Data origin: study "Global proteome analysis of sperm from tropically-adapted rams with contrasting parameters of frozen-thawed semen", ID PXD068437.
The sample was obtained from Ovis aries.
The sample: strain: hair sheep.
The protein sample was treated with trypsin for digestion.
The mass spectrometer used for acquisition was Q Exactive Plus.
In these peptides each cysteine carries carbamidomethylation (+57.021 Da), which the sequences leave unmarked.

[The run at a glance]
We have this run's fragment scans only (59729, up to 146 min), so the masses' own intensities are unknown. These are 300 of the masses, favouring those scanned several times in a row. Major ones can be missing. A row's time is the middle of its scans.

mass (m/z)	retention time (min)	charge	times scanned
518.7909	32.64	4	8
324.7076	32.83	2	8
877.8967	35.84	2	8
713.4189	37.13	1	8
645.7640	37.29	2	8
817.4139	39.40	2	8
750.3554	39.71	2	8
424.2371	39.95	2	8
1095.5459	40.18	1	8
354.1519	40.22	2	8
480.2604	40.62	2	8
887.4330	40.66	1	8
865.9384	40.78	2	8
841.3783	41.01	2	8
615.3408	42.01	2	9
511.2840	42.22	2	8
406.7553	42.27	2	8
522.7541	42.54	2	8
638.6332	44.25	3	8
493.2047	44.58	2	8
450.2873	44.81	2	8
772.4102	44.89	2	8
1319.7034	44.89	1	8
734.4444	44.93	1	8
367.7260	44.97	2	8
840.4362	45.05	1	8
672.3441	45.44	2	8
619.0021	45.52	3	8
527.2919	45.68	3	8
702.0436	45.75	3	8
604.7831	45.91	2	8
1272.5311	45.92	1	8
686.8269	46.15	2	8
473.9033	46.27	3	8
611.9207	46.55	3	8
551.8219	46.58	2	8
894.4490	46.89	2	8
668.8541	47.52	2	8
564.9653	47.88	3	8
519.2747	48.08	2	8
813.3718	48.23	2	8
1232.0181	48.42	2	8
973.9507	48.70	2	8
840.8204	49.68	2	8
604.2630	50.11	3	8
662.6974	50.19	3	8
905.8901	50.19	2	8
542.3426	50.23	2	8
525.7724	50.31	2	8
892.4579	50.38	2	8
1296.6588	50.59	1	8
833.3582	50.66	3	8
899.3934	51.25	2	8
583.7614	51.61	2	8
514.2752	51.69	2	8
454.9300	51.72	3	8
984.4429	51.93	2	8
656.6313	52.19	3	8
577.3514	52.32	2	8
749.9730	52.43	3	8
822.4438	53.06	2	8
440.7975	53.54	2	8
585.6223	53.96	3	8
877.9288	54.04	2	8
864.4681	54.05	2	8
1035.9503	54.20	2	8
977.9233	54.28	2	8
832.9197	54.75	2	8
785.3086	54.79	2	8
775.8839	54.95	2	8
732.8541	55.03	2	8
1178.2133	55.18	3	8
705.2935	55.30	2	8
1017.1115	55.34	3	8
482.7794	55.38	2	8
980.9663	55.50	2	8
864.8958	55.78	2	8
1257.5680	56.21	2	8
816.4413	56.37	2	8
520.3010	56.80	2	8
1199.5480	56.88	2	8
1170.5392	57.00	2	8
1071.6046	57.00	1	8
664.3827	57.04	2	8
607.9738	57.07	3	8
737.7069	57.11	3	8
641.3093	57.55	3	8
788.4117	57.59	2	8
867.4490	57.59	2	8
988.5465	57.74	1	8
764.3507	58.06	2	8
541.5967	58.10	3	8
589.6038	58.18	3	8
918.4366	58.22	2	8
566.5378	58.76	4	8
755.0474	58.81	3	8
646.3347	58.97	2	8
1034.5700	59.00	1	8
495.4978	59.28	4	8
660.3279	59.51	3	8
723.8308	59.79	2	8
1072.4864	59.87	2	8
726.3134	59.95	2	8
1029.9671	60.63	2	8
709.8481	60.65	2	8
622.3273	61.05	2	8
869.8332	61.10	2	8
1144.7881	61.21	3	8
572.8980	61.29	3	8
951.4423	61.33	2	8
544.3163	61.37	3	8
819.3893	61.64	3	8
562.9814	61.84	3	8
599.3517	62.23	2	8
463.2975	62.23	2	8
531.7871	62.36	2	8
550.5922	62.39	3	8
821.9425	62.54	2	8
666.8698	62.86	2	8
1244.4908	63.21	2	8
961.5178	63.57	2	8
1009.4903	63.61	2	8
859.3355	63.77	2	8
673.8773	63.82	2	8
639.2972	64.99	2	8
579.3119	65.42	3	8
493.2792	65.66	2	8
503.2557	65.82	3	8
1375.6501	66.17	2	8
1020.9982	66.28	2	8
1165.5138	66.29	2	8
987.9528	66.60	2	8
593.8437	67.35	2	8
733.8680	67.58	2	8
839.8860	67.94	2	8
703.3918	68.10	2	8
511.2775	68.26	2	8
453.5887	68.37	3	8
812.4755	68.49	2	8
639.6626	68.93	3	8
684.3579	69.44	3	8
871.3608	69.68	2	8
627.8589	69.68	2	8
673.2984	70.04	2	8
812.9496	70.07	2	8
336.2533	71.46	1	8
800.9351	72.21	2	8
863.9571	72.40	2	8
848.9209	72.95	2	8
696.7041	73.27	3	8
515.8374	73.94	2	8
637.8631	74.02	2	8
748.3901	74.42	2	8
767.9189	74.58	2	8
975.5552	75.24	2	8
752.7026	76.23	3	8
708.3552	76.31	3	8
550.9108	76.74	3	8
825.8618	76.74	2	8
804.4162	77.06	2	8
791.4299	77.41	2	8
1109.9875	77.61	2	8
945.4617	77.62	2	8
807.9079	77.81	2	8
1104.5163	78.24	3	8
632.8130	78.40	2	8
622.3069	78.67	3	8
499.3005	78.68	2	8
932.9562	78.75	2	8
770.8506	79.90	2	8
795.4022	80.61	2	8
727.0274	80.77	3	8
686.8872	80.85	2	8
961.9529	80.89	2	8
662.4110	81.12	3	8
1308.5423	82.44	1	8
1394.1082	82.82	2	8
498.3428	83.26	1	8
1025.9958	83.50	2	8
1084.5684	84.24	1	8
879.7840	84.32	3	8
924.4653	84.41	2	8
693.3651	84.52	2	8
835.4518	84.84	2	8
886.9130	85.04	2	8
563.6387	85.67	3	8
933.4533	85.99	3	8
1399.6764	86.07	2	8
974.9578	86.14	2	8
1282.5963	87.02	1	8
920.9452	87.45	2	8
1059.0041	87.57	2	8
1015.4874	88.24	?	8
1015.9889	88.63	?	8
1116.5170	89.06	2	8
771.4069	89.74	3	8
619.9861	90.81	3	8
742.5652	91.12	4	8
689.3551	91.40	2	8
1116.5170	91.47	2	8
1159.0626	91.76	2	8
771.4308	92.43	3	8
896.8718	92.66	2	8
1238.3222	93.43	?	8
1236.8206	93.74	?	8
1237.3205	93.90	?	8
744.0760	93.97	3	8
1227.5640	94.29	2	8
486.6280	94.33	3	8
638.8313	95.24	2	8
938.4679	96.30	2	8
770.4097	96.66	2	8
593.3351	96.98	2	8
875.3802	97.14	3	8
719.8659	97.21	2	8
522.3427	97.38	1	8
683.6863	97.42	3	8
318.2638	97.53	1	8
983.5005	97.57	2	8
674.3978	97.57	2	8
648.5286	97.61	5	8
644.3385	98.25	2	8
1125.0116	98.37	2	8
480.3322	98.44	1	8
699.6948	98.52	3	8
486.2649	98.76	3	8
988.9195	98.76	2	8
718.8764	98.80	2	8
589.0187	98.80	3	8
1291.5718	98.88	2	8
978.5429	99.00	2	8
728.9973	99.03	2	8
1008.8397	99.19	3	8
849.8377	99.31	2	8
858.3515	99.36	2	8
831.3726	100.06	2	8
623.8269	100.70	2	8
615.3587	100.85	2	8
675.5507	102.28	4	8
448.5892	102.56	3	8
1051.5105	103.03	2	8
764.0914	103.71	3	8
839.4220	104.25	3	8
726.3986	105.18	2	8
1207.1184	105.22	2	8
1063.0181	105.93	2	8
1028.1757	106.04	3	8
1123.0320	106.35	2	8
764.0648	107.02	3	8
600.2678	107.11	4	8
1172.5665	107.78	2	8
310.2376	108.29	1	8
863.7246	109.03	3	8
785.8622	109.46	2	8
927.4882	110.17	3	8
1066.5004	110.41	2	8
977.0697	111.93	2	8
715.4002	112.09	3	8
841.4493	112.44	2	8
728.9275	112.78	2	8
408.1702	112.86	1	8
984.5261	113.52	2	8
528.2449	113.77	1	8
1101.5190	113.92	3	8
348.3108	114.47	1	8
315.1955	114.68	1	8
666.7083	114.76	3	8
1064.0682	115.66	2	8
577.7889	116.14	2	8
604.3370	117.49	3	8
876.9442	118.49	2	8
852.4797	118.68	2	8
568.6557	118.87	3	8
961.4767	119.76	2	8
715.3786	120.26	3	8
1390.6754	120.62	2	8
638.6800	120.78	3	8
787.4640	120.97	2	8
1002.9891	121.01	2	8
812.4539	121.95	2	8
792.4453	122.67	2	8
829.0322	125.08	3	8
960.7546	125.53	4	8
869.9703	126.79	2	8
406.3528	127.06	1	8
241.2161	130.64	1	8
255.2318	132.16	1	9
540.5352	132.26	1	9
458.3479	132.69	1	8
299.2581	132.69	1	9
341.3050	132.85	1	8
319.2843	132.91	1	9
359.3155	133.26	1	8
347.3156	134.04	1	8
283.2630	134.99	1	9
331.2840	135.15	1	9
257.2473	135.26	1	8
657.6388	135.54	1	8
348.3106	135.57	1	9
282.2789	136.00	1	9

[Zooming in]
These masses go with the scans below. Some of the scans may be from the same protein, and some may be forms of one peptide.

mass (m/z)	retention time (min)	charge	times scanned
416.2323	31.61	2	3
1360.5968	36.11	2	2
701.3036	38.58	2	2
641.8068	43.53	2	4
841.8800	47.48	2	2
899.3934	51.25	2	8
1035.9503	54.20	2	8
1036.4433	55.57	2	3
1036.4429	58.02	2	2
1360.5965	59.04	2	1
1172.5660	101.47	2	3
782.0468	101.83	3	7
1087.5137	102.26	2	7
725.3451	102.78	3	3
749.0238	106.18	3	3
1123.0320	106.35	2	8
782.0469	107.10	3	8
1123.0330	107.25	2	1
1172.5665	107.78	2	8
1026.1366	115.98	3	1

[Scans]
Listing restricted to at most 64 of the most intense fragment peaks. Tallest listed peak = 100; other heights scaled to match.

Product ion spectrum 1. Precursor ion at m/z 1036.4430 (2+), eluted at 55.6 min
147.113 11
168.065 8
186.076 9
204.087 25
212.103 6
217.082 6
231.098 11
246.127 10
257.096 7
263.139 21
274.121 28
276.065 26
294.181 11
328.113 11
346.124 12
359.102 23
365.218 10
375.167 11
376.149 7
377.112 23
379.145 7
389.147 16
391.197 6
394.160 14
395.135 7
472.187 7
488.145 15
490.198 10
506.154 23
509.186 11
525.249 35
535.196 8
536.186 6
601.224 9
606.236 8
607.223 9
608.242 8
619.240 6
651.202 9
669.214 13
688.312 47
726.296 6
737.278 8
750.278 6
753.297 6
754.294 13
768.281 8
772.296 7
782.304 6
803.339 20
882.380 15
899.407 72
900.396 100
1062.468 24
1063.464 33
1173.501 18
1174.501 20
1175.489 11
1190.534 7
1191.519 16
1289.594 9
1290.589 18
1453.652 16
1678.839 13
Proposed sequence: ICDTEYVQYPN[Deamidated]YCAFK
Certainty: 0.98
Fragment matches: y1 at 147.11; y2 at 294.18; y3 at 365.22; y4 at 525.25; y5 at 688.31; y6 at 803.34; y7 at 900.40; y8 at 1063.46; y9 at 1191.52; y10 at 1290.59; y11 at 1453.65; b2 at 274.12; b3 at 389.15; b4 at 490.20; b5 at 619.24; b6 at 782.30; y9-17 at 1174.50; b4-18 at 472.19; b5-18 at 601.22; a2 at 246.13; int DT at 217.08; int TE at 231.10; int YV at 263.14; int CD at 276.07; int DTE-18 at 328.11; int DTE at 346.12; int CDT-18 at 359.10; int YPN[Deamidated] at 376.15; int CDT at 377.11; int CAF at 379.15; int YVQ at 391.20; int TEY at 394.16; int CDTE at 506.15; int DTEY at 509.19; int PN[Deamidated]YCA at 607.22

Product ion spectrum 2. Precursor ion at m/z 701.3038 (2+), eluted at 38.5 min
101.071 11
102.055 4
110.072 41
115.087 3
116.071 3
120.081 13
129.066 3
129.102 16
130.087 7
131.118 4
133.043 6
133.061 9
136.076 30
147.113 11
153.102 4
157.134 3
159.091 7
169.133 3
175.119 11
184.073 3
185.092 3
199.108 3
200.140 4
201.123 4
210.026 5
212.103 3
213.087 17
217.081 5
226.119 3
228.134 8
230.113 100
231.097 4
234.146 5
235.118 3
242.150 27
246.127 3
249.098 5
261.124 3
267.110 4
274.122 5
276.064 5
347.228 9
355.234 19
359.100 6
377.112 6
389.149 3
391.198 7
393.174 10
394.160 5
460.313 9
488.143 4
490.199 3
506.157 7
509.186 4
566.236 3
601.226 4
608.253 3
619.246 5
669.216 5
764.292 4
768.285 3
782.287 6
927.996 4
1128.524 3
Relative to scan 1, this peptide measures about 670.28 Da lighter. Recurring here: that scan's b2, b3, b4, b5 and b6. Shifted by that mass: scan 1's y6 to 133.06 (y1 here), y7 to 230.11 (y2 here).
Proposed sequence: ICDTEYVQYPN
Certainty: 0.99
Fragment matches: y1 at 133.06; y2 at 230.11; y3 at 393.17; b2 at 274.12; b3 at 389.15; b4 at 490.20; b5 at 619.25; b6 at 782.29; y2-18 at 212.10; y2-17 at 213.09; b5-18 at 601.23; b6-18 at 764.29; a2 at 246.13; int CDT-18 at 359.10; int CDT at 377.11; int YVQ at 391.20; int TEY at 394.16; int CDTE at 506.16; int DTEY at 509.19; Q immonium at 101.07; E immonium at 102.06; C(cam) immonium at 133.04; Y immonium at 136.08

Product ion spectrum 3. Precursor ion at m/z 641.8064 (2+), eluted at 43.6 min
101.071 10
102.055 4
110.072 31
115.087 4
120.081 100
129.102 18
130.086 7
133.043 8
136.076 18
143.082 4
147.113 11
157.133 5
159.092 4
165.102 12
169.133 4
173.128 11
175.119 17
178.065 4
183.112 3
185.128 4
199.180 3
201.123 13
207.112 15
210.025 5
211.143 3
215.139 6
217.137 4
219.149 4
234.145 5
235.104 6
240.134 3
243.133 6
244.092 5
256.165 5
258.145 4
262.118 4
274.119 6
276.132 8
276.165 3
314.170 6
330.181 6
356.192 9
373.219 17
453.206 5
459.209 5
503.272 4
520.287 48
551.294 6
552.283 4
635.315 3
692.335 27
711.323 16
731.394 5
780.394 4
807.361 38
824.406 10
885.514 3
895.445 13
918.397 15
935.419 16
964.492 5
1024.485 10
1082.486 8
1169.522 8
Proposed sequence: LSFQDGDFPTR
Certainty: 0.99
Fragment matches: y1 at 175.12; y2 at 276.17; y3 at 373.22; y4 at 520.29; y5 at 635.32; y6 at 692.34; y7 at 807.36; y8 at 935.42; y9 at 1082.49; y10 at 1169.52; b2 at 201.12; y3-17 at 356.19; y8-17 at 918.40; y8-18^2 at 459.21; b2-18 at 183.11; b3-18 at 330.18; a2 at 173.13; int QD at 244.09; int FQ at 276.13; Q immonium at 101.07; F immonium at 120.08

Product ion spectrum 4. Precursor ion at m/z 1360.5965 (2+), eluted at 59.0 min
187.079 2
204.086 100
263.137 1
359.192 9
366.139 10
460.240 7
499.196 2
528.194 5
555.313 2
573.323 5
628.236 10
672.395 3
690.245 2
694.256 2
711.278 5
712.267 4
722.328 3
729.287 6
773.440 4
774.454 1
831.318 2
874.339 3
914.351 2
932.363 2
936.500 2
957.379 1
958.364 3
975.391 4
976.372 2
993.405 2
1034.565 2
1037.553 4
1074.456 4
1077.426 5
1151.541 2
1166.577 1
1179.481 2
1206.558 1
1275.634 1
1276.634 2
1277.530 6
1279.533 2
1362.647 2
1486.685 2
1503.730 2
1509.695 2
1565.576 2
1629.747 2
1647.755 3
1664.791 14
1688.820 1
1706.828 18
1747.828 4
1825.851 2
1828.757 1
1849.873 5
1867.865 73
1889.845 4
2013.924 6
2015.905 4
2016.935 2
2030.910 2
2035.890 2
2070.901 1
Proposed sequence: unidentified

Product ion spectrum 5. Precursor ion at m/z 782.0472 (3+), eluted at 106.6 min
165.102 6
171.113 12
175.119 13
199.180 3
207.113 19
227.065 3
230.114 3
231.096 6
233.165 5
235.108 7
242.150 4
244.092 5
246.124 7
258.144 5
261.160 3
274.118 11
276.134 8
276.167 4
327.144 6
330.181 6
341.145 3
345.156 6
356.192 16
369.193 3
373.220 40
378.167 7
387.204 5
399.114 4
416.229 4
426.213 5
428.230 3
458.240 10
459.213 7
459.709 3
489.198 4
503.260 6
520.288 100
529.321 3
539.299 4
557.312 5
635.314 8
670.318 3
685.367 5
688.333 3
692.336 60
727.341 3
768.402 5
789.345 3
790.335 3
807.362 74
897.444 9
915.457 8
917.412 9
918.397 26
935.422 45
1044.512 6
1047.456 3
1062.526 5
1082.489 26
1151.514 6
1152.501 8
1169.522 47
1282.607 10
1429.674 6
Against scan 3, the neutral mass is about 1061.52 Da heavier. Shared peaks include that scan's y3, y4, y5, y6, y7, y8, y9 and y10.
Proposed sequence: VASWLQTEFLSFQDGDFPTR
Certainty: 0.99
Fragment matches: y1 at 175.12; y2 at 276.17; y3 at 373.22; y4 at 520.29; y5 at 635.31; y6 at 692.34; y7 at 807.36; y8 at 935.42; y9 at 1082.49; y10 at 1169.52; y11 at 1282.61; y12 at 1429.67; b2 at 171.11; b3 at 258.14; b5 at 557.31; b6 at 685.37; b8 at 915.46; b9 at 1062.53; y3-17 at 356.19; y4-17 at 503.26; y7-18 at 789.35; y7-17 at 790.34; y8-18 at 917.41; y8-17 at 918.40; y8-18^2 at 459.21; y10-18 at 1151.51; y10-17 at 1152.50; b4-18 at 426.21; b5-18 at 539.30; b7-18 at 768.40; b8-18 at 897.44; b9-18 at 1044.51; int SF-28 at 207.11; int QT at 230.11; int TE at 231.10; int FL-28 at 233.17; int SF at 235.11; int LQ at 242.15; int QD at 244.09; int SW-28 at 246.12; int FL at 261.16; int SW at 274.12; int FQ at 276.13; int ASW-18 at 327.14; int ASW at 345.16; int SWL-18 at 369.19; int TEF at 378.17; int SWL at 387.20; int WLQ at 428.23; int ASWL at 458.24

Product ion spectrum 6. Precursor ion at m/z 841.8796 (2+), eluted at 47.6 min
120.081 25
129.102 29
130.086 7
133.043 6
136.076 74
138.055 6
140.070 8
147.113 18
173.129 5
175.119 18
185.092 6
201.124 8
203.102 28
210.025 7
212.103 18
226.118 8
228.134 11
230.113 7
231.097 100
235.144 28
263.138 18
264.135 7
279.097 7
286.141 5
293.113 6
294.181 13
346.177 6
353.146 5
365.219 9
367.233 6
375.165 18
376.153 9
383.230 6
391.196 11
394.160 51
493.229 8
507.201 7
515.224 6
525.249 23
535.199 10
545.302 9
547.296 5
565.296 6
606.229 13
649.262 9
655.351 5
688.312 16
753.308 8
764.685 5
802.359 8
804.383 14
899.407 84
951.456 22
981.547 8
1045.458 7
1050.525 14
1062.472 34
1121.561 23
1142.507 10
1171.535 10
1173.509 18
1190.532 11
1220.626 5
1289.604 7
Relative to scan 1, this peptide measures about 389.13 Da lighter. The peaks in common include scan 1's y1, y2, y3, y4 and y5.
Proposed sequence: TEYVQYPNYCAFK
Certainty: 0.99
Fragment matches: y1 at 147.11; y2 at 294.18; y3 at 365.22; y4 at 525.25; y5 at 688.31; y6 at 802.36; y7 at 899.41; y8 at 1062.47; y9 at 1190.53; y10 at 1289.60; b2 at 231.10; b3 at 394.16; b4 at 493.23; y1-18 at 129.10; y1-17 at 130.09; y9-17 at 1173.51; b3-18 at 376.15; a2 at 203.10; int PN at 212.10; int VQ at 228.13; int YV-28 at 235.14; int YV at 263.14; int EY at 293.11; int YPN at 375.17; int YVQ at 391.20; int PNYC at 535.20; int PNYCA at 606.23; F immonium at 120.08; C(cam) immonium at 133.04; Y immonium at 136.08

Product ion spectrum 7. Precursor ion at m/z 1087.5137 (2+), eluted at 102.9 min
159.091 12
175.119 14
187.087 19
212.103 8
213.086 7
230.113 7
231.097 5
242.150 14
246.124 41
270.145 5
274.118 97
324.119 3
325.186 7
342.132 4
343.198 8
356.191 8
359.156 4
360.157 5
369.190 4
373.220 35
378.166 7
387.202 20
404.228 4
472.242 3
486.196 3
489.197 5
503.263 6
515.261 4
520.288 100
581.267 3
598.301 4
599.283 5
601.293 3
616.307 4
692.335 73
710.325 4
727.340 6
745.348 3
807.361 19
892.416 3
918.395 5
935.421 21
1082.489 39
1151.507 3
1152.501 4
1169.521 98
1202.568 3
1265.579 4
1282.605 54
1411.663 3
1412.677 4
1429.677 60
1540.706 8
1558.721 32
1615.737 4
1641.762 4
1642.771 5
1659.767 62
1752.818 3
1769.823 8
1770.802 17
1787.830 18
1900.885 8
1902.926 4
Relative to scan 5, this peptide measures about 170.11 Da lighter. Recurring here: scan 5's y4, y6, y7, y8, y9, y10, y11 and y12. Moved by the same mass: scan 5's b5 to 387.20 (b3 here), b6 to 515.26 (b4 here), b8 to 745.35 (b6 here), b9 to 892.42 (b7 here).
Proposed sequence: SWLQTEFLSFQDGDFPTR
Certainty: 0.99
Fragment matches: y1 at 175.12; y3 at 373.22; y4 at 520.29; y6 at 692.34; y7 at 807.36; y8 at 935.42; y9 at 1082.49; y10 at 1169.52; y11 at 1282.61; y12 at 1429.68; y13 at 1558.72; y14 at 1659.77; y15 at 1787.83; b2 at 274.12; b3 at 387.20; b4 at 515.26; b5 at 616.31; b6 at 745.35; b7 at 892.42; y3-17 at 356.19; y4-17 at 503.26; y8-17 at 918.40; y10-18 at 1151.51; y10-17 at 1152.50; y11-17 at 1265.58; y12-18 at 1411.66; y13-18 at 1540.71; y14-18 at 1641.76; y15-18 at 1769.82; y15-17 at 1770.80; b3-18 at 369.19; b5-18 at 598.30; b5-17 at 599.28; b6-18 at 727.34; a2 at 246.12; int QT-18 at 212.10; int TE-18 at 213.09; int QT at 230.11; int TE at 231.10; int LQ at 242.15; int LQT-18 at 325.19; int LQT at 343.20; int QTE at 359.16; int DFP at 360.16; int TEF at 378.17; int LQTE at 472.24; W immonium at 159.09; y12-18 isotope at 1412.68; y14-18 isotope at 1642.77

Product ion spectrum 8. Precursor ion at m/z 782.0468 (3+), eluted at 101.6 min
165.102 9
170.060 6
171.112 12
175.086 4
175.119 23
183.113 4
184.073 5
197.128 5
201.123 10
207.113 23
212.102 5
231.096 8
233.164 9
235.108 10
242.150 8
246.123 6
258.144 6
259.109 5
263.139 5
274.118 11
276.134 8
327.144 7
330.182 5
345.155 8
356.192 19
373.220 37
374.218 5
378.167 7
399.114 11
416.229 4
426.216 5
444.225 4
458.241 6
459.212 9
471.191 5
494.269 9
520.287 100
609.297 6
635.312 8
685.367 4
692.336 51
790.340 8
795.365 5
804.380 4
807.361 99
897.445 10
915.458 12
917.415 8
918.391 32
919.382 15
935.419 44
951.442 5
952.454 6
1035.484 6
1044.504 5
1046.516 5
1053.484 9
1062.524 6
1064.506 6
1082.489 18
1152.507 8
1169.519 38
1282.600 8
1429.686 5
The same precursor as scan 5, but 5 min earlier. Recurring here: scan 5's y5, y6, y7, y8, y9, y10, y11 and y12.
Proposed sequence: VASWLQTEFLSFQDGDFPTR
Certainty: 0.99
Fragment matches: y1 at 175.12; y3 at 373.22; y4 at 520.29; y5 at 635.31; y6 at 692.34; y7 at 807.36; y8 at 935.42; y9 at 1082.49; y10 at 1169.52; y11 at 1282.60; y12 at 1429.69; b2 at 171.11; b3 at 258.14; b4 at 444.23; b6 at 685.37; b8 at 915.46; b9 at 1062.52; y3-17 at 356.19; y7-17 at 790.34; y8-18 at 917.42; y8-17 at 918.39; y8-18^2 at 459.21; y10-17 at 1152.51; y17-17^2 at 1035.48; b4-18 at 426.22; b8-18 at 897.45; b9-18 at 1044.50; a4 at 416.23; int LS-18 at 183.11; int LS at 201.12; int SF-28 at 207.11; int TE at 231.10; int SF at 235.11; int LQ at 242.15; int SW-28 at 246.12; int SW at 274.12; int FQ at 276.13; int ASW-18 at 327.14; int ASW at 345.16; int TEF at 378.17; int ASWL at 458.24

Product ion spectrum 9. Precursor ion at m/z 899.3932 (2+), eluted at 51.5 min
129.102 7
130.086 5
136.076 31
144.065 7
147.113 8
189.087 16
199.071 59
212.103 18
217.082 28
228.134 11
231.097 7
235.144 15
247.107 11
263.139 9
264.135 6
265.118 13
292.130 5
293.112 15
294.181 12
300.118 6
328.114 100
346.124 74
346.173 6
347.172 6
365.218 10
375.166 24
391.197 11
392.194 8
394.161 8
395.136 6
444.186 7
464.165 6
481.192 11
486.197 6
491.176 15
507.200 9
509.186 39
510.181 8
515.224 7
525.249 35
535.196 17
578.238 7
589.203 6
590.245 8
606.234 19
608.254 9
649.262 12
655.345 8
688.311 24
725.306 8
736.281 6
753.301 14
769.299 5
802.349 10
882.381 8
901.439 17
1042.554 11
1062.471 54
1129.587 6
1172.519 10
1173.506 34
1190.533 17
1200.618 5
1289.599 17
Against scan 6, this peptide measures about 115.03 Da heavier. Shared peaks include scan 6's y2, y3, y4, y5, y6, y8, y9 and y10. Shifted by that mass: that scan's b2 to 346.12 (b3 here), b3 to 509.19 (b4 here), b4 to 608.25 (b5 here).
Proposed sequence: DTEYVQYPNYCAFK
Certainty: 0.99
Fragment matches: y1 at 147.11; y2 at 294.18; y3 at 365.22; y4 at 525.25; y5 at 688.31; y6 at 802.35; y8 at 1062.47; y9 at 1190.53; y10 at 1289.60; b2 at 217.08; b3 at 346.12; b4 at 509.19; b5 at 608.25; y1-18 at 129.10; y1-17 at 130.09; y7-17 at 882.38; y9-17 at 1173.51; b2-18 at 199.07; b3-18 at 328.11; b4-18 at 491.18; b5-18 at 590.25; a2 at 189.09; a4 at 481.19; int PN at 212.10; int VQ at 228.13; int TE at 231.10; int YV-28 at 235.14; int YV at 263.14; int QY-28 at 264.14; int EY-28 at 265.12; int QY at 292.13; int EY at 293.11; int YPN at 375.17; int YVQ at 391.20; int TEY at 394.16; int YCA at 395.14; int PNYC at 535.20; int PNYCA at 606.23; int PNYCAF at 753.30; Y immonium at 136.08

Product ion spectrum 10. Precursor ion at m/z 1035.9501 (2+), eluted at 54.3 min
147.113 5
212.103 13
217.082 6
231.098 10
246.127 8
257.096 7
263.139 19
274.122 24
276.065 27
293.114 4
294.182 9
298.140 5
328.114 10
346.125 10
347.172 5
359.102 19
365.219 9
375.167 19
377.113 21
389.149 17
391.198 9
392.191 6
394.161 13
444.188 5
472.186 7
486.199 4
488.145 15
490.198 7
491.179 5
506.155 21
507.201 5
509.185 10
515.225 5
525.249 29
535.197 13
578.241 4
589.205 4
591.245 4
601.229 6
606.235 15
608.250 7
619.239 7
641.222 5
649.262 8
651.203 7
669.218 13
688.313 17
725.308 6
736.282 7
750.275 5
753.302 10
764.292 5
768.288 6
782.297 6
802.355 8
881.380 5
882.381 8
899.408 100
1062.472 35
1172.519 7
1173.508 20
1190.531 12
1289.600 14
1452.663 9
Compared with scan 1, the neutral mass is about 0.99 Da lighter. The peaks in common include that scan's b4, b5, b6, y1, y2, y3, y4 and y5. Shifted by that mass: that scan's y6 to 802.36, y7 to 899.41, y8 to 1062.47, y9 to 1190.53, y10 to 1289.60.
Proposed sequence: ICDTEYVQYPNYCAFK
Certainty: 0.99
Fragment matches: y1 at 147.11; y2 at 294.18; y3 at 365.22; y4 at 525.25; y5 at 688.31; y6 at 802.36; y7 at 899.41; y8 at 1062.47; y9 at 1190.53; y10 at 1289.60; y11 at 1452.66; b2 at 274.12; b3 at 389.15; b4 at 490.20; b5 at 619.24; b6 at 782.30; y7-17 at 882.38; y9-17 at 1173.51; b4-18 at 472.19; b5-18 at 601.23; b6-18 at 764.29; a2 at 246.13; a5 at 591.25; int PN at 212.10; int DT at 217.08; int TE at 231.10; int YV at 263.14; int CD at 276.07; int EY at 293.11; int DTE-18 at 328.11; int DTE at 346.13; int CDT-18 at 359.10; int YPN at 375.17; int CDT at 377.11; int YVQ at 391.20; int TEY at 394.16; int CDTE at 506.16; int DTEY at 509.19; int PNYC at 535.20; int PNYCA at 606.24; int PNYCAF at 753.30

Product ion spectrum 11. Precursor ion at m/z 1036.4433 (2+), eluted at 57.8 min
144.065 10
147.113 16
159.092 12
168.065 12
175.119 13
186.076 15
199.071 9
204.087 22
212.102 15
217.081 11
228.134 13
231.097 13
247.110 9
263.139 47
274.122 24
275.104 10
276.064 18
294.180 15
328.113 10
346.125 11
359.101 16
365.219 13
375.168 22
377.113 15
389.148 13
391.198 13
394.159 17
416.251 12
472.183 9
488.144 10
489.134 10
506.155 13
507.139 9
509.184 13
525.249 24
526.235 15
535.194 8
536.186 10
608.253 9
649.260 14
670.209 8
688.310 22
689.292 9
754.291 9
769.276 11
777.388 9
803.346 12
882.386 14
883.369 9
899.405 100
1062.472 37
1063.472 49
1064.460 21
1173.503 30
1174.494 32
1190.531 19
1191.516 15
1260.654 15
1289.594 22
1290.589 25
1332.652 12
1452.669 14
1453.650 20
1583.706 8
Same precursor as scan 1, but 2 min later. A modification may sit on another residue here, which would move the fragments between the two sites. The peaks in common include scan 1's y1, y2, y3, y4, y5, y9, y10 and y11.
Proposed sequence: ICDTEYVQ[Deamidated]YPNYCAFK
Certainty: 0.80
Alternative assignments: ICDTEYVQYPN[Deamidated]YCAFK [0.05]
Same sequence; the site is what is uncertain.
Fragment matches for the first candidate: y1 at 147.11; y2 at 294.18; y3 at 365.22; y4 at 525.25; y5 at 688.31; y7 at 899.41; y8 at 1062.47; y9 at 1191.52; y10 at 1290.59; y11 at 1453.65; b2 at 274.12; b3 at 389.15; y7-17 at 882.39; y9-17 at 1174.49; b4-18 at 472.18; int DTE-18 at 328.11; int DTE at 346.13; int CDT-18 at 359.10; int YPN at 375.17; int CDT at 377.11; int TEY at 394.16; int CDTE at 506.16; int DTEY at 509.18; int PNYC at 535.19; y8 isotope at 1063.47

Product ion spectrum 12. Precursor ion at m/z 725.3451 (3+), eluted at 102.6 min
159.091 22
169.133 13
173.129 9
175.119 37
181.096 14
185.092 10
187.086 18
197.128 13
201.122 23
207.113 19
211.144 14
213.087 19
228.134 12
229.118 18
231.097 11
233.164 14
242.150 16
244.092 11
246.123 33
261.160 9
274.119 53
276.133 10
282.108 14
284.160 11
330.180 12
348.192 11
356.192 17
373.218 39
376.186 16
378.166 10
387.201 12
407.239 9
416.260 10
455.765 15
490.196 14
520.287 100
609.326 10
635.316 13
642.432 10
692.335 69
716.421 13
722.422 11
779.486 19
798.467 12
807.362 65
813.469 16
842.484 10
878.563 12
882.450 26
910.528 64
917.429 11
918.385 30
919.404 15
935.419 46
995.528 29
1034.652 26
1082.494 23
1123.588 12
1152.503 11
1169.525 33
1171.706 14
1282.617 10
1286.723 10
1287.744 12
The same neutral mass as scan 7, at another charge and at about the same time. The peaks in common include scan 7's y3, y4, y6, y7, y8, y9, y10 and y11.
Proposed sequence: SWLQTEFLSFQDGDFPTR
Certainty: 0.99
Fragment matches: y1 at 175.12; y3 at 373.22; y4 at 520.29; y5 at 635.32; y6 at 692.34; y7 at 807.36; y8 at 935.42; y9 at 1082.49; y10 at 1169.53; y11 at 1282.62; b2 at 274.12; b3 at 387.20; y3-17 at 356.19; y8-17 at 918.39; y10-17 at 1152.50; a2 at 246.12; int LS-28 at 173.13; int LS at 201.12; int TE-18 at 213.09; int TE at 231.10; int FL-28 at 233.16; int LQ at 242.15; int QD at 244.09; int FL at 261.16; int FQ at 276.13; int FLS-18 at 330.18; int FLS at 348.19; int TEF at 378.17; W immonium at 159.09

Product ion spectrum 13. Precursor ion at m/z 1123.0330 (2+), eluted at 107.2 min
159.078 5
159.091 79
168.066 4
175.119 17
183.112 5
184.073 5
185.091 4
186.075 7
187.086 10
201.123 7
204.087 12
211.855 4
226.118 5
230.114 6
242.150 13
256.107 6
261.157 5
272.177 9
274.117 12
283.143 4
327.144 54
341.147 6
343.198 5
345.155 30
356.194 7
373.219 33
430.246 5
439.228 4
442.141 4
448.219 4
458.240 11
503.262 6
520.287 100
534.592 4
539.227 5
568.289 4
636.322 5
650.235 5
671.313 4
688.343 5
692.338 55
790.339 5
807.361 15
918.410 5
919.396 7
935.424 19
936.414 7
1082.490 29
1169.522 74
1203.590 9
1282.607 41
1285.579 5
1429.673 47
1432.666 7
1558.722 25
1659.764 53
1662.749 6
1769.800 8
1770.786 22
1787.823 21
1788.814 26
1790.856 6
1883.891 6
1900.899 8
Against scan 12, the neutral mass is about 71.04 Da heavier. Shared peaks include scan 12's y3, y4, y6, y7, y8, y9, y10 and y11. Shifted by that mass: scan 12's b2 to 345.16 (b3 here), b3 to 458.24 (b4 here).
Proposed sequence: ASWLQTEFLSFQDGDFPTR
Certainty: 0.99
Fragment matches: y1 at 175.12; y3 at 373.22; y4 at 520.29; y6 at 692.34; y7 at 807.36; y8 at 935.42; y9 at 1082.49; y10 at 1169.52; y11 at 1282.61; y12 at 1429.67; y13 at 1558.72; y14 at 1659.76; y15 at 1787.82; y16 at 1900.90; b2 at 159.08; b3 at 345.16; b4 at 458.24; y3-17 at 356.19; y4-17 at 503.26; y7-17 at 790.34; y15-18 at 1769.80; y15-17 at 1770.79; y16-17 at 1883.89; b3-18 at 327.14; b5-18 at 568.29; a4 at 430.25; int LS-18 at 183.11; int LS at 201.12; int QT at 230.11; int LQ at 242.15; int SW-18 at 256.11; int FL at 261.16; int SW at 274.12; int LQT at 343.20; W immonium at 159.09; y15 isotope at 1788.81

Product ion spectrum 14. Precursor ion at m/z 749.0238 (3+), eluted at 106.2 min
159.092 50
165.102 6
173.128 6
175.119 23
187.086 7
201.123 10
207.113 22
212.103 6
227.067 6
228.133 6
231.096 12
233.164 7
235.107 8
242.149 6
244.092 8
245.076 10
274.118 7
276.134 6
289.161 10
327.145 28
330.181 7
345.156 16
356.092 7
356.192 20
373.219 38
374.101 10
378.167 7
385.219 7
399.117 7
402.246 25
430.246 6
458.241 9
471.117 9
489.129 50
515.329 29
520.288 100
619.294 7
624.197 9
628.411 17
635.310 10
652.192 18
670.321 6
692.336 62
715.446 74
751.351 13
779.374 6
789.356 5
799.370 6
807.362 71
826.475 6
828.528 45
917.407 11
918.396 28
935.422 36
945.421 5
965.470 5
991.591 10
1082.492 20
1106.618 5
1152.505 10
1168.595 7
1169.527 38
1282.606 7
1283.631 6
The same neutral mass as scan 13, at another charge. Shared peaks include scan 13's y3, y4, y6, y7, y8, y9, y10 and y11.
Proposed sequence: ASWLQTEFLSFQDGDFPTR
Certainty: 0.99
Fragment matches: y1 at 175.12; y3 at 373.22; y4 at 520.29; y5 at 635.31; y6 at 692.34; y7 at 807.36; y8 at 935.42; y9 at 1082.49; y10 at 1169.53; y11 at 1282.61; b3 at 345.16; b4 at 458.24; y3-17 at 356.19; y7-18 at 789.36; y8-18 at 917.41; y8-17 at 918.40; y10-17 at 1152.51; b3-18 at 327.15; b6-17 at 670.32; b7-17 at 799.37; a4 at 430.25; int LS-28 at 173.13; int LS at 201.12; int SF-28 at 207.11; int TE at 231.10; int SF at 235.11; int LQ at 242.15; int QD at 244.09; int SW at 274.12; int FQ at 276.13; int TEF at 378.17; W immonium at 159.09

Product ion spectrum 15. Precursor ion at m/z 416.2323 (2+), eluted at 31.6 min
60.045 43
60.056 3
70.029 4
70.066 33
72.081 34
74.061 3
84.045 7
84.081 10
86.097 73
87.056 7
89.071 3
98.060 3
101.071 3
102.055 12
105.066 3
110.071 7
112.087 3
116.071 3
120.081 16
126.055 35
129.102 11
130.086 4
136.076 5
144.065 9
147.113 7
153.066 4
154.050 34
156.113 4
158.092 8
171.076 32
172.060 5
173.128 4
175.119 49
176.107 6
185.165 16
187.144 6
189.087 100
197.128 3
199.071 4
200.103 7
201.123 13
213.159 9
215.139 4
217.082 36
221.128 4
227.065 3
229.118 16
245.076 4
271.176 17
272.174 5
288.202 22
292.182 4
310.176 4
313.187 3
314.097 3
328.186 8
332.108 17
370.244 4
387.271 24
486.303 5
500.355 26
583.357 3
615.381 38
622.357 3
Proposed sequence: SEDLVLR
Certainty: 0.99
Fragment matches: y1 at 175.12; y2 at 288.20; y3 at 387.27; y4 at 500.36; y5 at 615.38; b2 at 217.08; b3 at 332.11; y1-17 at 158.09; y2-17 at 271.18; y3-17 at 370.24; b2-18 at 199.07; b3-18 at 314.10; a1 at 60.05; a2 at 189.09; int LV-28 at 185.17; int DL-28 at 201.12; int LV at 213.16; int ED-18 at 227.07; int DL at 229.12; int ED at 245.08; int DLV at 328.19; V immonium at 72.08; E-18 immonium at 84.05; L/I immonium at 86.10; E immonium at 102.06; R-17 immonium at 112.09

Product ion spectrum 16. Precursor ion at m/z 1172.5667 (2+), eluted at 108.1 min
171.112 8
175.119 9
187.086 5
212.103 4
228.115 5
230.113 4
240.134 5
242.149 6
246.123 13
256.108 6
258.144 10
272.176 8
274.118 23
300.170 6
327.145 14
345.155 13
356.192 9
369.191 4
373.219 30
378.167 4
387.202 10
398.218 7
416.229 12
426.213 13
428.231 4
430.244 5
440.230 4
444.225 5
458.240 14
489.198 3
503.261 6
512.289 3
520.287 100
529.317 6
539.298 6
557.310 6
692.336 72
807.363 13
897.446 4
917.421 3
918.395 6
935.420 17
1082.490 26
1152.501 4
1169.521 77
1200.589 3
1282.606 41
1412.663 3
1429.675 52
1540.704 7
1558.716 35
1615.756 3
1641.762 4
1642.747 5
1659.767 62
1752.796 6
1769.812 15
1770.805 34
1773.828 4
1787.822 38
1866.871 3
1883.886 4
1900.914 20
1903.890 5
Same neutral mass as scan 8, at another charge, but 6 min later. The peaks in common include that scan's y4, y6, y7, y8, y9, y10, y11 and y12.
Proposed sequence: VASWLQTEFLSFQDGDFPTR
Certainty: 0.99
Fragment matches: y1 at 175.12; y3 at 373.22; y4 at 520.29; y6 at 692.34; y7 at 807.36; y8 at 935.42; y9 at 1082.49; y10 at 1169.52; y11 at 1282.61; y12 at 1429.68; y13 at 1558.72; y14 at 1659.77; y15 at 1787.82; y16 at 1900.91; b2 at 171.11; b3 at 258.14; b4 at 444.23; b5 at 557.31; y3-17 at 356.19; y4-17 at 503.26; y8-17 at 918.40; y10-17 at 1152.50; y13-18 at 1540.70; y14-18 at 1641.76; y14-17 at 1642.75; y15-18 at 1769.81; y15-17 at 1770.81; y16-17 at 1883.89; b3-18 at 240.13; b4-18 at 426.21; b5-18 at 539.30; b8-18 at 897.45; a4 at 416.23; a5 at 529.32; int QT-18 at 212.10; int QT at 230.11; int LQ at 242.15; int SW-28 at 246.12; int SW-18 at 256.11; int WL-28 at 272.18; int SW at 274.12; int WL at 300.17; int ASW-18 at 327.15; int ASW at 345.16; int SWL-18 at 369.19; int TEF at 378.17; int SWL at 387.20; int WLQ at 428.23; int ASWL at 458.24

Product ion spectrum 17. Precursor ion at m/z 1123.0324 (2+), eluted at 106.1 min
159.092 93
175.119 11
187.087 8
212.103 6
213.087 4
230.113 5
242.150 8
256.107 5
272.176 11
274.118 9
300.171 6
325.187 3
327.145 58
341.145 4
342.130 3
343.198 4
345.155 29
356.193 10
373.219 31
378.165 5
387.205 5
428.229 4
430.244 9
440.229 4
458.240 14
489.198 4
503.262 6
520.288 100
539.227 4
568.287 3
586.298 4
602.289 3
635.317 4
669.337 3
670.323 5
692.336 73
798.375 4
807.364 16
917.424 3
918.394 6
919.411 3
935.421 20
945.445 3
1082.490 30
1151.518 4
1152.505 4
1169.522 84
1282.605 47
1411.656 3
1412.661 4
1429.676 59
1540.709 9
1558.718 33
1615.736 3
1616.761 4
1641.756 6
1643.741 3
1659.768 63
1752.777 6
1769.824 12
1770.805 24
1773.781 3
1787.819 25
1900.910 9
The same neutral mass as scan 14, at another charge and at about the same time. Recurring here: that scan's y4, y5, y6, y7, y8, y9, y10 and y11.
Proposed sequence: ASWLQTEFLSFQDGDFPTR
Certainty: 0.99
Fragment matches: y1 at 175.12; y3 at 373.22; y4 at 520.29; y5 at 635.32; y6 at 692.34; y7 at 807.36; y8 at 935.42; y9 at 1082.49; y10 at 1169.52; y11 at 1282.61; y12 at 1429.68; y13 at 1558.72; y14 at 1659.77; y15 at 1787.82; y16 at 1900.91; b3 at 345.16; b4 at 458.24; b5 at 586.30; y3-17 at 356.19; y4-17 at 503.26; y8-17 at 918.39; y10-18 at 1151.52; y10-17 at 1152.51; y12-18 at 1411.66; y13-18 at 1540.71; y14-18 at 1641.76; y15-18 at 1769.82; y15-17 at 1770.81; b3-18 at 327.15; b4-18 at 440.23; b5-18 at 568.29; b6-18 at 669.34; b6-17 at 670.32; b7-18 at 798.38; b8-18 at 945.45; a4 at 430.24; int QT-18 at 212.10; int QT at 230.11; int LQ at 242.15; int SW-18 at 256.11; int WL-28 at 272.18; int SW at 274.12; int WL at 300.17; int LQT-18 at 325.19; int LQT at 343.20; int TEF at 378.17; int SWL at 387.21; int WLQ at 428.23; W immonium at 159.09; y12-18 isotope at 1412.66

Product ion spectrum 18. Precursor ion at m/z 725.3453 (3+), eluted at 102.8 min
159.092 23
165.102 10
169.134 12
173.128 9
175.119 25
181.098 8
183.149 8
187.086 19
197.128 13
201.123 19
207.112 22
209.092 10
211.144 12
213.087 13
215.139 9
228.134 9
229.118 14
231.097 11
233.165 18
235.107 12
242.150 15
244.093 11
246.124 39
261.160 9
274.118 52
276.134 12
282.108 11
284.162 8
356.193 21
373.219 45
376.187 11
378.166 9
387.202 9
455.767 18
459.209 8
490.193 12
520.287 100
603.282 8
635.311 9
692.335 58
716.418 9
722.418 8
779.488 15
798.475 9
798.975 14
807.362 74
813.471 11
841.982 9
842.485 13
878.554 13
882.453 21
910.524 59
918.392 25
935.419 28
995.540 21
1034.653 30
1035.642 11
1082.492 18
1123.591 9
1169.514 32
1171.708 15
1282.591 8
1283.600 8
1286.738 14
The same precursor as scan 12 and at about the same time. Shared peaks include scan 12's y3, y4, y5, y6, y7, y8, y9 and y10.
Proposed sequence: SWLQTEFLSFQDGDFPTR
Certainty: 0.99
Fragment matches: y1 at 175.12; y3 at 373.22; y4 at 520.29; y5 at 635.31; y6 at 692.34; y7 at 807.36; y8 at 935.42; y9 at 1082.49; y10 at 1169.51; b2 at 274.12; b3 at 387.20; y3-17 at 356.19; y8-17 at 918.39; y8-18^2 at 459.21; a2 at 246.12; int LS-28 at 173.13; int LS at 201.12; int SF-28 at 207.11; int TE-18 at 213.09; int TE at 231.10; int FL-28 at 233.17; int SF at 235.11; int LQ at 242.15; int QD at 244.09; int FL at 261.16; int FQ at 276.13; int TEF at 378.17; W immonium at 159.09

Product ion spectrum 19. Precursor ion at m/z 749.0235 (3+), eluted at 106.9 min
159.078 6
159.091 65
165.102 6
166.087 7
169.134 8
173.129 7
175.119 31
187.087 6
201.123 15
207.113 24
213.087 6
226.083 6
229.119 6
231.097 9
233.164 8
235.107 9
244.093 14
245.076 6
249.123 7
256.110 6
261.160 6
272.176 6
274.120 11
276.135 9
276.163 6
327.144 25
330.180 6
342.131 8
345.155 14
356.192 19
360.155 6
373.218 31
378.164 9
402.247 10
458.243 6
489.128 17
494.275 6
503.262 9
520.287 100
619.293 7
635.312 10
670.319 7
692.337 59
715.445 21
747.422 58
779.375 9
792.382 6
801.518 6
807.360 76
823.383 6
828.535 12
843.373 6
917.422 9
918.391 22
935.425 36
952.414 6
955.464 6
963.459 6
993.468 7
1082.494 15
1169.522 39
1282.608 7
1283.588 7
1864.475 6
The same precursor as scan 14. Shared peaks include scan 14's y4, y5, y6, y7, y8, y9, y10 and y11.
Proposed sequence: ASWLQTEFLSFQDGDFPTR
Certainty: 0.99
Fragment matches: y1 at 175.12; y2 at 276.16; y3 at 373.22; y4 at 520.29; y5 at 635.31; y6 at 692.34; y7 at 807.36; y8 at 935.43; y9 at 1082.49; y10 at 1169.52; y11 at 1282.61; b2 at 159.08; b3 at 345.16; b4 at 458.24; b8 at 963.46; y3-17 at 356.19; y4-17 at 503.26; y8-18 at 917.42; y8-17 at 918.39; b3-18 at 327.14; b6-17 at 670.32; int LS-28 at 173.13; int LS at 201.12; int SF-28 at 207.11; int TE-18 at 213.09; int TE at 231.10; int FL-28 at 233.16; int SF at 235.11; int QD at 244.09; int SW-18 at 256.11; int FL at 261.16; int SW at 274.12; int FQ at 276.14; int DFP at 360.16; int TEF at 378.16; W immonium at 159.09

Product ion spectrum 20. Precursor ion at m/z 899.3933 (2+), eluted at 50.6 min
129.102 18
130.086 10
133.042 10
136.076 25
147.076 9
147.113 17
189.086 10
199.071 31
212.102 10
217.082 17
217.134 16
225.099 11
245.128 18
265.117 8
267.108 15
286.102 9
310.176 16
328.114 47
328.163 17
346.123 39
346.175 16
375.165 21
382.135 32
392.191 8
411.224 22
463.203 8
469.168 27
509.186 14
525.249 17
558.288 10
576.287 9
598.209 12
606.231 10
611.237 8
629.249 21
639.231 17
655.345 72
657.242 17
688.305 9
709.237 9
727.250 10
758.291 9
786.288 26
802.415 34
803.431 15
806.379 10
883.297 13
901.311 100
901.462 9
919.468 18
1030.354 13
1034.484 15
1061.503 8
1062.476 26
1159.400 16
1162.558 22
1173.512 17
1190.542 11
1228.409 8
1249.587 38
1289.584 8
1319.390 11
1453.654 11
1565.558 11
Same precursor as scan 9. Shared peaks include scan 9's b3, b4, y1, y4, y5, y8, y9 and y10.
Proposed sequence: DTEYVQYPNYCAFK
Certainty: 0.99
Fragment matches: y1 at 147.11; y4 at 525.25; y5 at 688.31; y8 at 1062.48; y9 at 1190.54; y10 at 1289.58; b2 at 217.08; b3 at 346.12; b4 at 509.19; y1-18 at 129.10; y1-17 at 130.09; y9-17 at 1173.51; b2-18 at 199.07; b3-18 at 328.11; a2 at 189.09; int YPN at 375.17; int PNYCA at 606.23; C(cam) immonium at 133.04; Y immonium at 136.08

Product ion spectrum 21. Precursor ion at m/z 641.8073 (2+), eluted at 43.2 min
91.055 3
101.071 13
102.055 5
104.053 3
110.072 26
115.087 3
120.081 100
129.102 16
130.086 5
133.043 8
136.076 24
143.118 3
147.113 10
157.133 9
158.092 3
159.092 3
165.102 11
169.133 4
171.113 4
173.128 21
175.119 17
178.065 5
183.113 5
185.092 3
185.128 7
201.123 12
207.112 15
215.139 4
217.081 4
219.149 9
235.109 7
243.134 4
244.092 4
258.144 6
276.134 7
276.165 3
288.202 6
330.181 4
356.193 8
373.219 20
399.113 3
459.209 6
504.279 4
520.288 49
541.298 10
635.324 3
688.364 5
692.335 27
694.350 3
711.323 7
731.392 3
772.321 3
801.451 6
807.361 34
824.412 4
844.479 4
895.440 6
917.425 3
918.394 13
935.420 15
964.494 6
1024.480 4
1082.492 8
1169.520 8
Same precursor as scan 3 and at about the same time. Recurring here: that scan's y2, y3, y4, y6, y7, y8, y9 and y10.
Proposed sequence: LSFQDGDFPTR
Certainty: 0.99
Fragment matches: y1 at 175.12; y2 at 276.17; y3 at 373.22; y4 at 520.29; y6 at 692.34; y7 at 807.36; y8 at 935.42; y9 at 1082.49; y10 at 1169.52; b2 at 201.12; y1-17 at 158.09; y3-17 at 356.19; y8-17 at 918.39; y8-18^2 at 459.21; b2-18 at 183.11; b3-18 at 330.18; a2 at 173.13; int SF-28 at 207.11; int SF at 235.11; int QD at 244.09; int FQ at 276.13; Q immonium at 101.07; F immonium at 120.08

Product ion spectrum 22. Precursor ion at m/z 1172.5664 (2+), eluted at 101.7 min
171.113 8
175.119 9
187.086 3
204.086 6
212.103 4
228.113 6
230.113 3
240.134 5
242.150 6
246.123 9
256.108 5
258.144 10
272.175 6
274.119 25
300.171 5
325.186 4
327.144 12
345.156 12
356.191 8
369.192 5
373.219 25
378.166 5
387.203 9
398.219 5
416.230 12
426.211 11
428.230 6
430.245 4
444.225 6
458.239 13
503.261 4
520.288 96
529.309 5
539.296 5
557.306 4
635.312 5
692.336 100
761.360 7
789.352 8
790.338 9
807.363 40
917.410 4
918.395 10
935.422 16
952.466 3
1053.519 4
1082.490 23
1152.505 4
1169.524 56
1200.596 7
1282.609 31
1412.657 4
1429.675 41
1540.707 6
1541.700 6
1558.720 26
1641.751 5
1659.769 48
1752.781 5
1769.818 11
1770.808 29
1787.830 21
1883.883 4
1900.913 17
The same neutral mass as scan 8, in a different charge state and at about the same time. Recurring here: scan 8's y5, y6, y7, y8, y9, y10, y11 and y12.
Proposed sequence: VASWLQTEFLSFQDGDFPTR
Certainty: 0.99
Fragment matches: y1 at 175.12; y3 at 373.22; y4 at 520.29; y5 at 635.31; y6 at 692.34; y7 at 807.36; y8 at 935.42; y9 at 1082.49; y10 at 1169.52; y11 at 1282.61; y12 at 1429.68; y13 at 1558.72; y14 at 1659.77; y15 at 1787.83; y16 at 1900.91; b2 at 171.11; b3 at 258.14; b4 at 444.23; b5 at 557.31; y3-17 at 356.19; y4-17 at 503.26; y7-18 at 789.35; y7-17 at 790.34; y8-18 at 917.41; y8-17 at 918.40; y10-17 at 1152.51; y12-17 at 1412.66; y13-18 at 1540.71; y13-17 at 1541.70; y14-18 at 1641.75; y15-18 at 1769.82; y15-17 at 1770.81; y16-17 at 1883.88; b3-18 at 240.13; b4-18 at 426.21; b5-18 at 539.30; a4 at 416.23; int QT-18 at 212.10; int QT at 230.11; int LQ at 242.15; int SW-28 at 246.12; int SW-18 at 256.11; int WL-28 at 272.18; int SW at 274.12; int WL at 300.17; int ASW-18 at 327.14; int ASW at 345.16; int SWL-18 at 369.19; int TEF at 378.17; int SWL at 387.20; int WLQ at 428.23; int ASWL at 458.24

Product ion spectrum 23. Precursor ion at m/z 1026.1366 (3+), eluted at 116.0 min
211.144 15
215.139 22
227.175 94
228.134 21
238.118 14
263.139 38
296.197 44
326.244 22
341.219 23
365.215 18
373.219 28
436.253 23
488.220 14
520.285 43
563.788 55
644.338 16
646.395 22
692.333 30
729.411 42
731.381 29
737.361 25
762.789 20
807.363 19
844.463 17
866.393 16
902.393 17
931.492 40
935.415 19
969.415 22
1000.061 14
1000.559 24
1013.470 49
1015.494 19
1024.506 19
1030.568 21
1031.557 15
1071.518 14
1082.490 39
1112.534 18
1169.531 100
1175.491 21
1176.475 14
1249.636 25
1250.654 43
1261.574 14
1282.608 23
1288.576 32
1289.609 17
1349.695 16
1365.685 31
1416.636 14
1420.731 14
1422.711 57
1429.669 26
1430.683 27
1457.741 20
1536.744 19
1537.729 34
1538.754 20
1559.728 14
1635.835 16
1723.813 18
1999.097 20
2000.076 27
Proposed sequence: GCEDNRVASWLQTEFLSFQDGDFPTR via the M+1 peak
Certainty: 0.99
Fragment matches: y3 at 373.22; y4 at 520.29; y6 at 692.33; y7 at 807.36; y8 at 935.42; y9 at 1082.49; y10 at 1169.53; y11 at 1282.61; y12 at 1429.67; b8 at 902.39; b10 at 1175.49; b11 at 1288.58; b12 at 1416.64; y12 isotope at 1430.68

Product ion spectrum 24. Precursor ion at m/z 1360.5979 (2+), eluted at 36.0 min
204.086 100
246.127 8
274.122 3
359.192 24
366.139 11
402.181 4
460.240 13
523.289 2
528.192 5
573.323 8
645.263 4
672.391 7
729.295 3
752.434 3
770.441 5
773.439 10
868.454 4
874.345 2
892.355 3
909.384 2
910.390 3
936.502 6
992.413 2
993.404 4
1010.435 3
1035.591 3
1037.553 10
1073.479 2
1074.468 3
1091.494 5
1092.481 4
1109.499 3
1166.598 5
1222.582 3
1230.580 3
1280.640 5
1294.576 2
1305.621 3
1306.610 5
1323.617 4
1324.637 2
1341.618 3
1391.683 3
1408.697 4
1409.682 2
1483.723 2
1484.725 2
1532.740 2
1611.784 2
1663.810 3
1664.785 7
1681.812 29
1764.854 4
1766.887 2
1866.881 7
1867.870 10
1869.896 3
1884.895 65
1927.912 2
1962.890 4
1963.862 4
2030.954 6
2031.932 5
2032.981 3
Proposed sequence: CLQN[Glycan:HexNAc2Hex3Fuc1]ETYTVLTPDK
Certainty: 0.90
Fragment matches: y3 at 359.19; y4 at 460.24; y5 at 573.32; y6 at 672.39; y7 at 773.44; y8 at 936.50; y9 at 1037.55; y10 at 1166.60; y11 at 1280.64; y12 at 1408.70; b2 at 274.12; b3 at 402.18; b5 at 645.26; b7 at 909.38; b8 at 1010.44; b9 at 1109.50; b10 at 1222.58; b11 at 1323.62; y12-17 at 1391.68; b6-17 at 729.30; b7-17 at 892.36; b8-18 at 992.41; b8-17 at 993.40; b9-18 at 1091.49; b9-17 at 1092.48; b11-18 at 1305.62; b11-17 at 1306.61; a2 at 246.13; oxonium HexNAc at 204.09; oxonium HexHexNAc at 366.14; oxonium Hex2HexNAc at 528.19; Y0 at 1681.81; Y1 at 1884.90; Y1+Fuc at 2030.95

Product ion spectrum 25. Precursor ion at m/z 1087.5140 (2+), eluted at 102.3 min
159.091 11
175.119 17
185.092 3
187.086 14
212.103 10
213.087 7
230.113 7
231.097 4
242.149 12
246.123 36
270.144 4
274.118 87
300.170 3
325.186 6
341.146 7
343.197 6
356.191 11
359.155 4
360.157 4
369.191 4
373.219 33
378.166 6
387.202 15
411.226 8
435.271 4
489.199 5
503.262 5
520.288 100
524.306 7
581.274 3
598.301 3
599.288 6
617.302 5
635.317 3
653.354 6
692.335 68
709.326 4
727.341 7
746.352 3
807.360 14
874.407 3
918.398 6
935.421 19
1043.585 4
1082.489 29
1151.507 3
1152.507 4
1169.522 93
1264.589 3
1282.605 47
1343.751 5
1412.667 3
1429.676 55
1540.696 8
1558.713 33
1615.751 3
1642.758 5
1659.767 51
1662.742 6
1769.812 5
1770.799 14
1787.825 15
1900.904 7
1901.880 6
The same neutral mass as scan 12, in a different charge state and at about the same time. Shared peaks include scan 12's y4, y5, y6, y7, y8, y9, y10 and y11.
Proposed sequence: SWLQTEFLSFQDGDFPTR
Certainty: 0.99
Fragment matches: y1 at 175.12; y3 at 373.22; y4 at 520.29; y5 at 635.32; y6 at 692.34; y7 at 807.36; y8 at 935.42; y9 at 1082.49; y10 at 1169.52; y11 at 1282.61; y12 at 1429.68; y13 at 1558.71; y14 at 1659.77; y15 at 1787.83; y16 at 1900.90; b2 at 274.12; b3 at 387.20; y3-17 at 356.19; y4-17 at 503.26; y5-18 at 617.30; y8-17 at 918.40; y10-18 at 1151.51; y11-18 at 1264.59; y13-18 at 1540.70; y15-18 at 1769.81; y15-17 at 1770.80; b3-18 at 369.19; b5-18 at 598.30; b5-17 at 599.29; b6-18 at 727.34; b7-18 at 874.41; a2 at 246.12; int QT-18 at 212.10; int TE-18 at 213.09; int QT at 230.11; int TE at 231.10; int LQ at 242.15; int WL at 300.17; int LQT-18 at 325.19; int QTE-18 at 341.15; int LQT at 343.20; int QTE at 359.16; int DFP at 360.16; int TEF at 378.17; W immonium at 159.09; y10-18 isotope at 1152.51

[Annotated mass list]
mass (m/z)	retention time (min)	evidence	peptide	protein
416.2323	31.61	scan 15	SEDLVLR	Acrosin-binding protein (A0A836D5L5)
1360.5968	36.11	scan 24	CLQN[Glycan:HexNAc2Hex3Fuc1]ETYTVLTPDK	Acrosin-binding protein (A0A836D5L5)
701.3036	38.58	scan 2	ICDTEYVQYPN	Acrosin-binding protein (A0A836D5L5)
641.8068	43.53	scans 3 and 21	LSFQDGDFPTR	Acrosin-binding protein (A0A836D5L5)
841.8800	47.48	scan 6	TEYVQYPNYCAFK	Acrosin-binding protein (A0A836D5L5)
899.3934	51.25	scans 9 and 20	DTEYVQYPNYCAFK	Acrosin-binding protein (A0A836D5L5)
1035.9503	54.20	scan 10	ICDTEYVQYPNYCAFK	Acrosin-binding protein (A0A836D5L5)
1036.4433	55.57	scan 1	ICDTEYVQYPN[Deamidated]YCAFK	Acrosin-binding protein (A0A836D5L5)
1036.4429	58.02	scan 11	ICDTEYVQ[Deamidated]YPNYCAFK (site uncertain)	Acrosin-binding protein (A0A836D5L5)
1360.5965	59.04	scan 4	no label	-
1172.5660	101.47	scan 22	VASWLQTEFLSFQDGDFPTR	Acrosin-binding protein (A0A836D5L5)
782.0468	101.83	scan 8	VASWLQTEFLSFQDGDFPTR	Acrosin-binding protein (A0A836D5L5)
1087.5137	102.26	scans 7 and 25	SWLQTEFLSFQDGDFPTR	Acrosin-binding protein (A0A836D5L5)
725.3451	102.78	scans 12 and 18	SWLQTEFLSFQDGDFPTR	Acrosin-binding protein (A0A836D5L5)
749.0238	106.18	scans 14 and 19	ASWLQTEFLSFQDGDFPTR	Acrosin-binding protein (A0A836D5L5)
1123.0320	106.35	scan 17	ASWLQTEFLSFQDGDFPTR	Acrosin-binding protein (A0A836D5L5)
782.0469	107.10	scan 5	VASWLQTEFLSFQDGDFPTR	Acrosin-binding protein (A0A836D5L5)
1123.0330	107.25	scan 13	ASWLQTEFLSFQDGDFPTR	Acrosin-binding protein (A0A836D5L5)
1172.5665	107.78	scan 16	VASWLQTEFLSFQDGDFPTR	Acrosin-binding protein (A0A836D5L5)
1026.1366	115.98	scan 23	GCEDNRVASWLQTEFLSFQDGDFPTR via the M+1 peak	Acrosin-binding protein (A0A836D5L5)

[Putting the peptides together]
- Scans 1, 2, 3, 5, 6, 7, 8, 9, 10, 11, 12, 13, 14, 15, 16, 17, 18, 19, 20, 21, 22, 23, 24 and 25: 11 peptides of Acrosin-binding protein (JEQ12_015028, A0A836D5L5). These scans cover residues 667-708 and 726-746 of its 760 residues.